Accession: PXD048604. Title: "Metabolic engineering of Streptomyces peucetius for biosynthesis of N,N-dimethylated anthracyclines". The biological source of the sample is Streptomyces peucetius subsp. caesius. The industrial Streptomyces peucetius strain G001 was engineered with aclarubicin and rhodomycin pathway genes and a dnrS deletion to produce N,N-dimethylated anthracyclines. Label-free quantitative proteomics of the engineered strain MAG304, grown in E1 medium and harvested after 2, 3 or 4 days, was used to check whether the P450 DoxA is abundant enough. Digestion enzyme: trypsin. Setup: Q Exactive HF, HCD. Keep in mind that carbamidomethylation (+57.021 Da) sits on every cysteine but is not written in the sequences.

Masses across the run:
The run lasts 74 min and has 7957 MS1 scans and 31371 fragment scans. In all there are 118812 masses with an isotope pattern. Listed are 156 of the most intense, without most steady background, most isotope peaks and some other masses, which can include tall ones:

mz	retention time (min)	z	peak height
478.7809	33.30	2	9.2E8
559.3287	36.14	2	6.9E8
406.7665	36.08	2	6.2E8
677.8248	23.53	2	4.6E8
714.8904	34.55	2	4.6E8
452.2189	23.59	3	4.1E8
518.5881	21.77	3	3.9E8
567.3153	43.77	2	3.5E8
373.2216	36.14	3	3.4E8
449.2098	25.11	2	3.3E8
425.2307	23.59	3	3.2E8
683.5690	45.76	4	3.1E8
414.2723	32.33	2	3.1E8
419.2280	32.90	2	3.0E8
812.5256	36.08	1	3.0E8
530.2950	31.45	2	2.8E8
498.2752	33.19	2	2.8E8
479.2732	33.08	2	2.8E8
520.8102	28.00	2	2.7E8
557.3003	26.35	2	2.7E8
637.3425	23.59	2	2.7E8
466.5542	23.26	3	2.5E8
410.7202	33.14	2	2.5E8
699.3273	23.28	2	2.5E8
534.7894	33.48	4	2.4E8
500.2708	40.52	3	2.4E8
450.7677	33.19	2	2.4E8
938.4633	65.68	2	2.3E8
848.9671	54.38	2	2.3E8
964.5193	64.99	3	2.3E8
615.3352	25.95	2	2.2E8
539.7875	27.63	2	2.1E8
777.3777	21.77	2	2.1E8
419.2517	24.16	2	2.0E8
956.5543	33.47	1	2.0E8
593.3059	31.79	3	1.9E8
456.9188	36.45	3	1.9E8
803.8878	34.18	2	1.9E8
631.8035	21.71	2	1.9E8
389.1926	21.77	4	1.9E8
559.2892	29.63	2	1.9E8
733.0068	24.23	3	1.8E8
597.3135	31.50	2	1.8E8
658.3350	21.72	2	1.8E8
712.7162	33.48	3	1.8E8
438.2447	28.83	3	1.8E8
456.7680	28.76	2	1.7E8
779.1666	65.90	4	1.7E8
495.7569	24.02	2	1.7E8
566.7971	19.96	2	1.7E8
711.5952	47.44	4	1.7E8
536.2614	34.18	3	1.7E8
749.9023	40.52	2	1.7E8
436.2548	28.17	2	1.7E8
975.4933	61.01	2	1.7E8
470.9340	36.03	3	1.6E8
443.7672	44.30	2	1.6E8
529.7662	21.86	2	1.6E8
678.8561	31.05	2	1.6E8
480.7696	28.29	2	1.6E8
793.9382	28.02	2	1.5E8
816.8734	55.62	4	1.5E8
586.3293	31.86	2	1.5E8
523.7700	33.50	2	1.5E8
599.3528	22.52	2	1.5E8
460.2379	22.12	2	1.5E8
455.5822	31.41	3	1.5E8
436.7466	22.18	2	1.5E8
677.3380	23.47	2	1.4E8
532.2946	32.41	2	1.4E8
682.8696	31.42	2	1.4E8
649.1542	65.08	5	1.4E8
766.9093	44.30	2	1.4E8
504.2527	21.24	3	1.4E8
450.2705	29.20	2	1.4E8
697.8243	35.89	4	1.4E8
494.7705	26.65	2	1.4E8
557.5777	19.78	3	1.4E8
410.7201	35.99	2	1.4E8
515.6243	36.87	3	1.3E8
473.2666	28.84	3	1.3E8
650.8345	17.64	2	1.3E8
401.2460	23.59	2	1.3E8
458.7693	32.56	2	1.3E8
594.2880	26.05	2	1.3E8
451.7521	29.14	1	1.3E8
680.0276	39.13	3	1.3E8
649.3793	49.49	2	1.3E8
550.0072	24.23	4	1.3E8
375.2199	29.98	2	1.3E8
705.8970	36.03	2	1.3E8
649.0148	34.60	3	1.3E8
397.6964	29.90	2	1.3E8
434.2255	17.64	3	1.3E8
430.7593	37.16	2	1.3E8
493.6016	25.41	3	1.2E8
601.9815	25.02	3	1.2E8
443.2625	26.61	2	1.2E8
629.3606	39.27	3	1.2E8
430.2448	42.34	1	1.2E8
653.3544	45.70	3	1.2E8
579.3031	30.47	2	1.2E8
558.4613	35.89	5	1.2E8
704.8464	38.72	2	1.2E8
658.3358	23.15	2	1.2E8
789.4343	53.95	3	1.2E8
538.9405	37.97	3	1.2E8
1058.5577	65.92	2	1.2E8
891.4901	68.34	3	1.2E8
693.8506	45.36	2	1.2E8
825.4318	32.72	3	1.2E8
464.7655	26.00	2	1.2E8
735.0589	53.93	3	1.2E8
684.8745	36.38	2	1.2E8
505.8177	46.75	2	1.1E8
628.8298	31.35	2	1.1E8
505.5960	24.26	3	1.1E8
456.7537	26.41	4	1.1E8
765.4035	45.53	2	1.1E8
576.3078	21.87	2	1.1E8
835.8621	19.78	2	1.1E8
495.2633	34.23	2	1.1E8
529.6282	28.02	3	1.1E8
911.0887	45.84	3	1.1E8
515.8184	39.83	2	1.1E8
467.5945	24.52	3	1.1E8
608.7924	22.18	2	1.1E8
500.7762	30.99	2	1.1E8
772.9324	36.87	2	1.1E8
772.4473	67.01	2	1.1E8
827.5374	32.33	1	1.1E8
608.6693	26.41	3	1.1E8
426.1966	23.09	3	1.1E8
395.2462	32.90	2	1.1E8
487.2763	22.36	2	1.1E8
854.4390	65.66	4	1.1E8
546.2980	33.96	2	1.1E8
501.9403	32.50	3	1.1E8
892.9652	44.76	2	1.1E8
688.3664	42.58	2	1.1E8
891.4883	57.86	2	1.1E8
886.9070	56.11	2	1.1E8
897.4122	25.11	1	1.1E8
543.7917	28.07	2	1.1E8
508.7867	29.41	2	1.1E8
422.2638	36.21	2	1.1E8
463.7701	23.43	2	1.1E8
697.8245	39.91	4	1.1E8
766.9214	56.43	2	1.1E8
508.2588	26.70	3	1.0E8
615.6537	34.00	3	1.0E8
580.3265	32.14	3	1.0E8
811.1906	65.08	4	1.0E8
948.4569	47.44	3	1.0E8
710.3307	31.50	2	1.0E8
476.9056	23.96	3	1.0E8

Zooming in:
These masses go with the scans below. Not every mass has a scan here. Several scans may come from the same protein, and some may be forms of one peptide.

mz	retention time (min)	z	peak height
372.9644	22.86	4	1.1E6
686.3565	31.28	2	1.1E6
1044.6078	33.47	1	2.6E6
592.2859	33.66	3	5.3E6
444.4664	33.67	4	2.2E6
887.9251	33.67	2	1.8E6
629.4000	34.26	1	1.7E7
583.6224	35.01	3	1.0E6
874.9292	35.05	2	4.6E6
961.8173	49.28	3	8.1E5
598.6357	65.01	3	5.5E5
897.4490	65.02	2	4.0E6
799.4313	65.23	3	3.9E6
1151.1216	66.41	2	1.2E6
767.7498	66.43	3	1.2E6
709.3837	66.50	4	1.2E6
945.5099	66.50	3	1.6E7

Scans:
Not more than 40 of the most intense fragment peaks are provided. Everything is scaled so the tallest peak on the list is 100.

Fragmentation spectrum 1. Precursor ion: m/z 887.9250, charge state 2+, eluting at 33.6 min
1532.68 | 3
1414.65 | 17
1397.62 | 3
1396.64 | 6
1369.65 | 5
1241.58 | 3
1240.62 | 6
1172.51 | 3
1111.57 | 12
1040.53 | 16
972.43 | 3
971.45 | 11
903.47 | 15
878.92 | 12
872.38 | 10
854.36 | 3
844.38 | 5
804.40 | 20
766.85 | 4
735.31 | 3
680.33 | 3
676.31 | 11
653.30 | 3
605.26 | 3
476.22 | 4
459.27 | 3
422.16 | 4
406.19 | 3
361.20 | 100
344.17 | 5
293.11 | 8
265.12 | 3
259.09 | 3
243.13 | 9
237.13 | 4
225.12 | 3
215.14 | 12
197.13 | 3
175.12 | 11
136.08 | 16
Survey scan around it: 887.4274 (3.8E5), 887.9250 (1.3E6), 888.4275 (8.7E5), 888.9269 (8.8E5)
Best hit: ELYEEAHVKAEDWR (0.99)
Protein: NUDIX hydrolase (OGH68_07670, A0ABY6I303)
Peak annotations: 175.12 is y1; 361.20 is y2; 476.22 is y3; 605.26 is y4; 676.31 is y5; 804.40 is y6; 903.47 is y7; 1040.53 is y8; 1111.57 is y9; 1240.62 is y10; 1369.65 is y11; 243.13 is b2; 406.19 is b3; 735.31 is b6; 872.38 is b7; 971.45 is b8; 1414.65 is b12; 344.17 is y2-17; 225.12 is b2-18; 1396.64 is b12-18; 1397.62 is b12-17; 215.14 is a2; 878.92 is precursor-18^2; 265.12 is internal YE-28; 293.11 is internal YE; 422.16 is internal YEE; 136.08 is immonium Y

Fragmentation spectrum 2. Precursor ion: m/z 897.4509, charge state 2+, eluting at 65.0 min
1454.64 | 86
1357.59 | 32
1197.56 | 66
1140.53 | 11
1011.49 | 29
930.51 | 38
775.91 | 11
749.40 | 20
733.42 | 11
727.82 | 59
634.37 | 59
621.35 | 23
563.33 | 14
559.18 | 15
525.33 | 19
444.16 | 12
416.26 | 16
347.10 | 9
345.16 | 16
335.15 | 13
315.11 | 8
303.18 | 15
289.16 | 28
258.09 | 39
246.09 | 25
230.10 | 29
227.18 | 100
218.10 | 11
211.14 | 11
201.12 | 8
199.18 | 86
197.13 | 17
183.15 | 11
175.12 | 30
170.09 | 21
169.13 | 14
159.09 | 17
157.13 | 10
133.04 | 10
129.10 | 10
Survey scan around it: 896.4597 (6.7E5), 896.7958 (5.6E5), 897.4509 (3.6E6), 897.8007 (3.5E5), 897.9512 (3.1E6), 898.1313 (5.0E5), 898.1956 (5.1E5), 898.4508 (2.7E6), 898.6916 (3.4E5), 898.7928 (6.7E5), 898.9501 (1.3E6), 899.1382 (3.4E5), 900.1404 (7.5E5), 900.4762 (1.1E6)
Best hit: LLLPCGEDFDAFLQR (0.99)
Peak annotations: 175.12 is y1; 303.18 is y2; 416.26 is y3; 563.33 is y4; 634.37 is y5; 749.40 is y6; 1011.49 is y8; 1140.53 is y9; 1197.56 is y10; 1357.59 is y11; 1454.64 is y12; 727.82 is y12^2; 227.18 is b2; 199.18 is a2; 183.15 is internal LP-28; 211.14 is internal LP; 230.10 is internal PC-28; 258.09 is internal PC; 315.11 is internal PCG; 347.10 is internal CGE; 444.16 is internal PCGE; 559.18 is internal PCGED; 133.04 is immonium C(cam)

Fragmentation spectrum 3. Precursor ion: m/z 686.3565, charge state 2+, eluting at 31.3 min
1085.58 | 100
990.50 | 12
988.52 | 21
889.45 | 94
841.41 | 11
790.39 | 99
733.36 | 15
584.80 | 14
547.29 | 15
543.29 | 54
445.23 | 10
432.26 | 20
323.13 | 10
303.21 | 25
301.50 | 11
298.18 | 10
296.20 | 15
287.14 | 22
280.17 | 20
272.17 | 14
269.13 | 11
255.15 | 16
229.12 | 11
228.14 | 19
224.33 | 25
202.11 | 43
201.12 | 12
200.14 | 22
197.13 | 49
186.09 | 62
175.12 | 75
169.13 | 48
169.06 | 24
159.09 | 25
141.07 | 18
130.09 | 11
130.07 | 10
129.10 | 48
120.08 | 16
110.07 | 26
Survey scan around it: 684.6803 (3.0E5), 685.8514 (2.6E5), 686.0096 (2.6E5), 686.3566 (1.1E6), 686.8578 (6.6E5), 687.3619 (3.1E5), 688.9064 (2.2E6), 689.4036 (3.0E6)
Best hit: ANTPVVGWDEKR (0.99)
Protein: Adenosine 5'-phosphosulfate reductase (cysH, A0ABY6IES0)
Peak annotations: 175.12 is y1; 303.21 is y2; 432.26 is y3; 547.29 is y4; 733.36 is y5; 790.39 is y6; 889.45 is y7; 445.23 is y7^2; 988.52 is y8; 1085.58 is y9; 543.29 is y9^2; 186.09 is b2; 287.14 is b3; 584.80 is y10-18^2; 169.06 is b2-17; 269.13 is b3-18; 169.13 is internal PV-28; 197.13 is internal PV; 280.17 is internal TPV-18; 296.20 is internal PVV; 298.18 is internal TPV; 159.09 is immonium W

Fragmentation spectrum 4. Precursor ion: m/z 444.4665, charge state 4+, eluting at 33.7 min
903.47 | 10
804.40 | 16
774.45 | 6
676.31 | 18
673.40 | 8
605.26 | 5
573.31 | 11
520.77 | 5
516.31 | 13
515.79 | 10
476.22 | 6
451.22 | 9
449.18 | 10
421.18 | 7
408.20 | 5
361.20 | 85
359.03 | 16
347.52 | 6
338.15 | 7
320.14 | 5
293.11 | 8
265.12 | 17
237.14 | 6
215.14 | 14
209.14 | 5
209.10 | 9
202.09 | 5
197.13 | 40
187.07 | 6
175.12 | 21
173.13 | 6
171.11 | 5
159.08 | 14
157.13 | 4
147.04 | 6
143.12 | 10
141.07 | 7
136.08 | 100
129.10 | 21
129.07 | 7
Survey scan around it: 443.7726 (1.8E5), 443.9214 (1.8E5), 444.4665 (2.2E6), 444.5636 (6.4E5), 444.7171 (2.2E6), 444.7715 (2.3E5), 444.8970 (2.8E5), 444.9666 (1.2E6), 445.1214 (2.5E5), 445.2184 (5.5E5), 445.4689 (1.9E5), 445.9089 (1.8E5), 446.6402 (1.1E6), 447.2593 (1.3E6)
The same neutral mass as scan 1, at another charge and at about the same time. The peaks in common include that scan's y1, y2, y3, y4, y5, y6 and y7.
Best hit: ELYEEAHVKAEDWR (0.99)
Protein: NUDIX hydrolase (OGH68_07670, A0ABY6I303)
Peak annotations: 175.12 is y1; 361.20 is y2; 476.22 is y3; 605.26 is y4; 676.31 is y5; 804.40 is y6; 903.47 is y7; 520.77 is y8^2; 347.52 is y8^3; 215.14 is a2; 209.10 is internal AH; 209.14 is internal HV-28; 237.14 is internal HV; 265.12 is internal YE-28; 293.11 is internal YE; 320.14 is internal EAH-18; 338.15 is internal EAH; 136.08 is immonium Y

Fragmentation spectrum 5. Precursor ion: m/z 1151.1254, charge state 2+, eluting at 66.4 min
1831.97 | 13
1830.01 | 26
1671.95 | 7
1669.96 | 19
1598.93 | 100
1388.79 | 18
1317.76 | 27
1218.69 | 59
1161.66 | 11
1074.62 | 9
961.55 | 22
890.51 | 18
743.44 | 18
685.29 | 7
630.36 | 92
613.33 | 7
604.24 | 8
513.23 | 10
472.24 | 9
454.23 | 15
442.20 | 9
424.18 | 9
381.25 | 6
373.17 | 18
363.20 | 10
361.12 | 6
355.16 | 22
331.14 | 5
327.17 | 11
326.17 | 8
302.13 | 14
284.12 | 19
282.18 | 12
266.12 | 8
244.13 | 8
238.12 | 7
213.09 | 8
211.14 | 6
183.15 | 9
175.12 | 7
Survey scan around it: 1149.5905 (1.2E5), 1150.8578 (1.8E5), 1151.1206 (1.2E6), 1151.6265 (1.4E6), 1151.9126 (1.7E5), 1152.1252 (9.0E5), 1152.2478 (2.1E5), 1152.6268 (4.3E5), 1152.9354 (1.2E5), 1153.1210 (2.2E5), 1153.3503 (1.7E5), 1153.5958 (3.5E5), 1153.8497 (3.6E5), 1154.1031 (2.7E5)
Best hit: ETAAVCAPLAVGSLAFLPGLSTR (0.99)
Peak annotations: 175.12 is y1; 363.20 is y3; 630.36 is y6; 743.44 is y7; 890.51 is y8; 961.55 is y9; 1074.62 is y10; 1161.66 is y11; 1218.69 is y12; 1317.76 is y13; 1388.79 is y14; 1598.93 is y16; 1669.96 is y17; 1830.01 is y18; 302.13 is b3; 373.17 is b4; 472.24 is b5; 613.33 is y6-17; 213.09 is b2-18; 284.12 is b3-18; 355.16 is b4-18; 454.23 is b5-18; 685.29 is b7-18; 183.15 is internal PL-28; 211.14 is internal PL; 244.13 is internal TAA; 282.18 is internal APL; 331.14 is internal AVC; 381.25 is internal PLAV

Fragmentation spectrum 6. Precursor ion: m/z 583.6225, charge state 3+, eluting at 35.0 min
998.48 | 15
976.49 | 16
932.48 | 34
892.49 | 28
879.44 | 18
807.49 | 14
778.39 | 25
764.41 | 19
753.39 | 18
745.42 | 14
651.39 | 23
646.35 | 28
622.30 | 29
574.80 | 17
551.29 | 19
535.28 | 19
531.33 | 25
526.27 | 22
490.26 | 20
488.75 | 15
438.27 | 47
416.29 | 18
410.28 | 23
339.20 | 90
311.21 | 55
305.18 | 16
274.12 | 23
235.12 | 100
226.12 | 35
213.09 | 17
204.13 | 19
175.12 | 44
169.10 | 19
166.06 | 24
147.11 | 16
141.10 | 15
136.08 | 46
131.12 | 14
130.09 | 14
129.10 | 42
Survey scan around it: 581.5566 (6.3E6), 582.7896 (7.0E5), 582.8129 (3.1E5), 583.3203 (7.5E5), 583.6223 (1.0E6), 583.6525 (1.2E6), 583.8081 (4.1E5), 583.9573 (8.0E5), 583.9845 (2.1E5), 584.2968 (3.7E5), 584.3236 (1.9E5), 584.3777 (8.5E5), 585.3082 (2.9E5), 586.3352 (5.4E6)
Best hit: TSPAPGIGDEATTVNYR (0.60)
Peak annotations: 175.12 is y1; 551.29 is y4; 753.39 is y6; 136.08 is immonium Y
Likely interfering peptide: GRQPVLVGYGVAESSTK/3 at m/z 583.32, with 147.11 is y1; 622.30 is y6; 651.39 is b6; 778.39 is y8; 807.49 is b8; 998.48 is y10

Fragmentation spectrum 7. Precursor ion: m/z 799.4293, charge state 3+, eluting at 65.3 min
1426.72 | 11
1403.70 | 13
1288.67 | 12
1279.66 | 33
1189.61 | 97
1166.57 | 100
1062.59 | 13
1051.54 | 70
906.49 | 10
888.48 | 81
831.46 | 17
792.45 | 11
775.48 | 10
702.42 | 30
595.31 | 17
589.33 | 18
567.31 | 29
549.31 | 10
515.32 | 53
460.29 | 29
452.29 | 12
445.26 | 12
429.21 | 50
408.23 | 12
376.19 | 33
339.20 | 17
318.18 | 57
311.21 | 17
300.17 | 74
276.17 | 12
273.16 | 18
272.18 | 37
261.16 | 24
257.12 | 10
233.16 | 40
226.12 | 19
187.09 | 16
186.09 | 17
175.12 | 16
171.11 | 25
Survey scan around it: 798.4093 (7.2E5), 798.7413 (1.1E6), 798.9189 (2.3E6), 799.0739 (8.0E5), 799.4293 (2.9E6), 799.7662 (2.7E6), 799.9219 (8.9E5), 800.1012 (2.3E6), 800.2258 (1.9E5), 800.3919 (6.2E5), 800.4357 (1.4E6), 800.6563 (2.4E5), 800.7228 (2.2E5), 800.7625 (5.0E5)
Best hit: LWEIPAGLLDVPGENPLHAAQR (0.90)
Protein: NUDIX hydrolase (OGH68_07670, A0ABY6I303)
Peak annotations: 175.12 is y1; 445.26 is y4; 792.45 is y7; 906.49 is y8; 1189.61 is y11; 595.31 is y11^2; 1288.67 is y12; 1403.70 is y13; 300.17 is b2; 429.21 is b3; 272.18 is a2; 226.12 is internal PAG; 339.20 is internal IPAG; 452.29 is internal PAGLL; 567.31 is internal PAGLLD

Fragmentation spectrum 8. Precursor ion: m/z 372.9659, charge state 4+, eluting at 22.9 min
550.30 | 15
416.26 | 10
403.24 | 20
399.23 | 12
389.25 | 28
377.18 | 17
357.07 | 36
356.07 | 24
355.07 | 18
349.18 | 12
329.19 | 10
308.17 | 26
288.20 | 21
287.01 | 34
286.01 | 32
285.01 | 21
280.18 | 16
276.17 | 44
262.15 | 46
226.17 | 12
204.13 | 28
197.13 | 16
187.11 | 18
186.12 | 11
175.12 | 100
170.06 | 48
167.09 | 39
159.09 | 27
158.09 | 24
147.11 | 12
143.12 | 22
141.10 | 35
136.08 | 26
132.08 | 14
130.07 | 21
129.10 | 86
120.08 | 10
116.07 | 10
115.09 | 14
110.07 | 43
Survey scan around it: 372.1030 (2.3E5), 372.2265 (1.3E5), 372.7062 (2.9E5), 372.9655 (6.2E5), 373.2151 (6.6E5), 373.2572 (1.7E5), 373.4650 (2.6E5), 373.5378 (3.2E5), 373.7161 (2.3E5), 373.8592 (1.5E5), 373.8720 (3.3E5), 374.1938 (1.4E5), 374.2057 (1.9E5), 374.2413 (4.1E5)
Best hit: not identified

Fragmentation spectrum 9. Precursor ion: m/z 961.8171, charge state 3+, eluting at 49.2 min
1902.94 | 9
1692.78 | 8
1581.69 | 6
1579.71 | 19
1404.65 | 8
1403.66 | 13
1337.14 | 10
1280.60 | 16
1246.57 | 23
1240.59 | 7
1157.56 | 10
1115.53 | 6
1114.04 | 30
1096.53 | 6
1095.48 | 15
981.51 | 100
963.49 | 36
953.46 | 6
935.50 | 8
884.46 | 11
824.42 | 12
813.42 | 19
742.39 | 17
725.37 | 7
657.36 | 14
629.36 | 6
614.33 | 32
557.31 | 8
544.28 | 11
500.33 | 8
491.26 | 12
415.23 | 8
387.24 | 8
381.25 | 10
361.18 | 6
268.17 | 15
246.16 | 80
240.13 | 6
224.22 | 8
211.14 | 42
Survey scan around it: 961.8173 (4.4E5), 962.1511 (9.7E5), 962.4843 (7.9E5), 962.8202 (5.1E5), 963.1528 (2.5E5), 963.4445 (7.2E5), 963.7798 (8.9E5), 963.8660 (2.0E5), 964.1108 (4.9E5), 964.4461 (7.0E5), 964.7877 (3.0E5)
Best hit: unidentified

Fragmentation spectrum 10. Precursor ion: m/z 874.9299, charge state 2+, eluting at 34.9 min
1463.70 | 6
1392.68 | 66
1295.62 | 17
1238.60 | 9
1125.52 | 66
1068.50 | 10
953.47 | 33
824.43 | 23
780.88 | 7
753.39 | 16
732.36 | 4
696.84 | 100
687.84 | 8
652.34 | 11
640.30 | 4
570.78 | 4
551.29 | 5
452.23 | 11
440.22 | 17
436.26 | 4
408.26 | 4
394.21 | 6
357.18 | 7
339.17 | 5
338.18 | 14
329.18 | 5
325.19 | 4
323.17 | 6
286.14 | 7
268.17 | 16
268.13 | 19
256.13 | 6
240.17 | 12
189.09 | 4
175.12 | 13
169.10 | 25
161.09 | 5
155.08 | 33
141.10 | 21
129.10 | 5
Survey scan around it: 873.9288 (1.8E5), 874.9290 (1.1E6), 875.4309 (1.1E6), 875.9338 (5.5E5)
Best hit: TSPAPGIGDEATTVNYR (0.99)
Peak annotations: 175.12 is y1; 338.18 is y2; 452.23 is y3; 551.29 is y4; 652.34 is y5; 753.39 is y6; 824.43 is y7; 953.47 is y8; 1068.50 is y9; 1125.52 is y10; 1238.60 is y11; 1295.62 is y12; 1392.68 is y13; 696.84 is y13^2; 732.36 is y14^2; 780.88 is y15^2; 189.09 is b2; 286.14 is b3; 357.18 is b4; 687.84 is y13-18^2; 268.13 is b3-18; 339.17 is b4-18; 161.09 is a2; 329.18 is a4; 141.10 is internal PA-28; 155.08 is internal PG; 169.10 is internal PA; 256.13 is internal SPA; 268.17 is internal PGI; 323.17 is internal PAPG; 325.19 is internal PGIG; 436.26 is internal PAPGI; 440.22 is internal PGIGD

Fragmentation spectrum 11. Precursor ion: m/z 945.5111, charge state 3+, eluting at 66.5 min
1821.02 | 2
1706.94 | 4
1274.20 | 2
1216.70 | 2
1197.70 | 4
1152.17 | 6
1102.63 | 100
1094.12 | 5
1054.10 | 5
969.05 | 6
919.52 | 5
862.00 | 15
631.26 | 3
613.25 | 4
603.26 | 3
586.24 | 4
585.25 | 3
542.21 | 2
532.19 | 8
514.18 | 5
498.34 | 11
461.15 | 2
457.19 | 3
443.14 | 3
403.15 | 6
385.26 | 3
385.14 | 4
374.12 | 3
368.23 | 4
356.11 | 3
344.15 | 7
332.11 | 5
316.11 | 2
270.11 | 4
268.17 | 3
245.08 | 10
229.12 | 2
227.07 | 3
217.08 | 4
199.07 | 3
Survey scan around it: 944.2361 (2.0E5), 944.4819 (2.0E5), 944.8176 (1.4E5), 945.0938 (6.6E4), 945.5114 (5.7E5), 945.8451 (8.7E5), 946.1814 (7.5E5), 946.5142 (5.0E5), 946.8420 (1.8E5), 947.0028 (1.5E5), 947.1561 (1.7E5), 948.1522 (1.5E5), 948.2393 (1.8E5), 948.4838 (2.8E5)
Best hit: ASEDEVPGLVDAAINRPFALAAELPLR (0.90)
Peak annotations: 385.26 is y3; 498.34 is y4; 1197.70 is y11; 862.00 is y16^2; 919.52 is y17^2; 969.05 is y18^2; 1054.10 is y20^2; 1102.63 is y21^2; 1152.17 is y22^2; 1216.70 is y23^2; 1274.20 is y24^2; 403.15 is b4; 532.19 is b5; 631.26 is b6; 368.23 is y3-17; 1094.12 is y21-17^2; 270.11 is b3-18; 385.14 is b4-18; 514.18 is b5-18; 613.25 is b6-18; 603.26 is a6; 199.07 is internal SE-18; 217.08 is internal SE; 227.07 is internal ED-18; 229.12 is internal EV; 245.08 is internal ED; 268.17 is internal PGL; 332.11 is internal SED; 344.15 is internal DEV; 356.11 is internal EDE-18; 374.12 is internal EDE; 461.15 is internal SEDE

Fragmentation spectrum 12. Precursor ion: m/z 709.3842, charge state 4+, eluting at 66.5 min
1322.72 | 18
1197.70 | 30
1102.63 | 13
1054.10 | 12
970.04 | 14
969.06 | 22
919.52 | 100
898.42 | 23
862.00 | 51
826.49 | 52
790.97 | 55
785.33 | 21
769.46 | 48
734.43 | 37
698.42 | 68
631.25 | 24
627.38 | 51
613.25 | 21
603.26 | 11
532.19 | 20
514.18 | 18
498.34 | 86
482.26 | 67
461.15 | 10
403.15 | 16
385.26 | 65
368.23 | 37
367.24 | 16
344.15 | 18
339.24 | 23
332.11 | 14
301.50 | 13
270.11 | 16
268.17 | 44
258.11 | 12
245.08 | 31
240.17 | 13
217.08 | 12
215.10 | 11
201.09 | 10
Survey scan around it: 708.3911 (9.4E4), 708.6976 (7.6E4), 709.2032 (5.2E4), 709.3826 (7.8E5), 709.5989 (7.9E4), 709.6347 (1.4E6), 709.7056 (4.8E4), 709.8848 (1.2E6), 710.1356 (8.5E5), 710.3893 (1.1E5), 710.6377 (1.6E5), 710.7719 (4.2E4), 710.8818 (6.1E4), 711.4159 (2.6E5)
The same neutral mass as scan 11, at another charge and at about the same time. Recurring here: scan 11's y3, y4, y11, y16^2, y17^2, y18^2, y20^2 and y21^2.
Best hit: ASEDEVPGLVDAAINRPFALAAELPLR (0.99)
Peak annotations: 385.26 is y3; 498.34 is y4; 627.38 is y5; 698.42 is y6; 769.46 is y7; 1197.70 is y11; 734.43 is y13^2; 790.97 is y14^2; 826.49 is y15^2; 862.00 is y16^2; 919.52 is y17^2; 969.06 is y18^2; 1054.10 is y20^2; 1102.63 is y21^2; 403.15 is b4; 532.19 is b5; 631.25 is b6; 785.33 is b8; 898.42 is b9; 368.23 is y3-17; 270.11 is b3-18; 514.18 is b5-18; 613.25 is b6-18; 603.26 is a6; 201.09 is internal AE; 215.10 is internal VD; 217.08 is internal SE; 245.08 is internal ED; 258.11 is internal DAA; 268.17 is internal PGL; 332.11 is internal SED; 344.15 is internal DEV; 367.24 is internal VPGL; 461.15 is internal SEDE; 482.26 is internal PGLVD

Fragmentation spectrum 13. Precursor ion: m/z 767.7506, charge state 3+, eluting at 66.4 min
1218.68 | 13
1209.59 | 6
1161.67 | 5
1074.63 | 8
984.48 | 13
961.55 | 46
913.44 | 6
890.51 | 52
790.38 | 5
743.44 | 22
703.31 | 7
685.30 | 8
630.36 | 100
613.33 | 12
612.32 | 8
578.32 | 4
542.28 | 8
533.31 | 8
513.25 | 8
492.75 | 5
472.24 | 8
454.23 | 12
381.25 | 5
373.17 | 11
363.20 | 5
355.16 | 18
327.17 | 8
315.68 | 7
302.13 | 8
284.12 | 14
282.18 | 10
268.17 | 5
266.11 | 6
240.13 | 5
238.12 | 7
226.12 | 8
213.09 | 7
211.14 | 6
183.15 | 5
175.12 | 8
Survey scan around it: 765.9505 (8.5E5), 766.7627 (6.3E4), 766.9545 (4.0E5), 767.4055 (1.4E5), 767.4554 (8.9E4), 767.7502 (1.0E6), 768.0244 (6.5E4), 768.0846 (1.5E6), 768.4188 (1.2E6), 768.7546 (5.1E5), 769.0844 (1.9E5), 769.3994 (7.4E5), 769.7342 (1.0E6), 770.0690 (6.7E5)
Same neutral mass as scan 5, in a different charge state and at about the same time. The peaks in common include that scan's y3, y6, y7, y8, y9, y10, y11 and y12.
Best hit: ETAAVCAPLAVGSLAFLPGLSTR (0.99)
Peak annotations: 175.12 is y1; 363.20 is y3; 533.31 is y5; 630.36 is y6; 315.68 is y6^2; 743.44 is y7; 890.51 is y8; 961.55 is y9; 1074.63 is y10; 1161.67 is y11; 1218.68 is y12; 302.13 is b3; 373.17 is b4; 472.24 is b5; 703.31 is b7; 913.44 is b9; 984.48 is b10; 613.33 is y6-17; 213.09 is b2-18; 284.12 is b3-18; 355.16 is b4-18; 454.23 is b5-18; 685.30 is b7-18; 1209.59 is b13-18; 183.15 is internal PL-28; 211.14 is internal PL; 268.17 is internal LPG; 282.18 is internal APL; 381.25 is internal PLAV

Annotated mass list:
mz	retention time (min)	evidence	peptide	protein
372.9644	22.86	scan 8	no label	-
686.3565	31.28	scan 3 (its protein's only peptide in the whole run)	ANTPVVGWDEKR	cysH (rests on one peptide)
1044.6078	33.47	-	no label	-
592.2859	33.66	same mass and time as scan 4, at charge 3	ELYEEAHVKAEDWR	NUDIX hydrolase (A0ABY6I303)
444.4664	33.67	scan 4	ELYEEAHVKAEDWR	NUDIX hydrolase (A0ABY6I303)
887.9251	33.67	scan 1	ELYEEAHVKAEDWR	NUDIX hydrolase (A0ABY6I303)
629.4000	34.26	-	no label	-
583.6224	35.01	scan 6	TSPAPGIGDEATTVNYR (uncertain)	-
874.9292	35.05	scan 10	TSPAPGIGDEATTVNYR	-
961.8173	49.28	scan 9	no label	-
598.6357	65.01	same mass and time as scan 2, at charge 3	LLLPCGEDFDAFLQR	-
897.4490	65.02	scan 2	LLLPCGEDFDAFLQR	-
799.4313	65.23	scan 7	LWEIPAGLLDVPGENPLHAAQR	NUDIX hydrolase (A0ABY6I303)
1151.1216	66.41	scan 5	ETAAVCAPLAVGSLAFLPGLSTR	-
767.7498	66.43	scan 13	ETAAVCAPLAVGSLAFLPGLSTR	-
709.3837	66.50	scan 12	ASEDEVPGLVDAAINRPFALAAELPLR	-
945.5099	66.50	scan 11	ASEDEVPGLVDAAINRPFALAAELPLR	-

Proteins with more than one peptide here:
- Scans 1, 4 and 7: 2 peptides of NUDIX hydrolase (OGH68_07670, A0ABY6I303). These scans cover residues 75-110 of its 208 residues.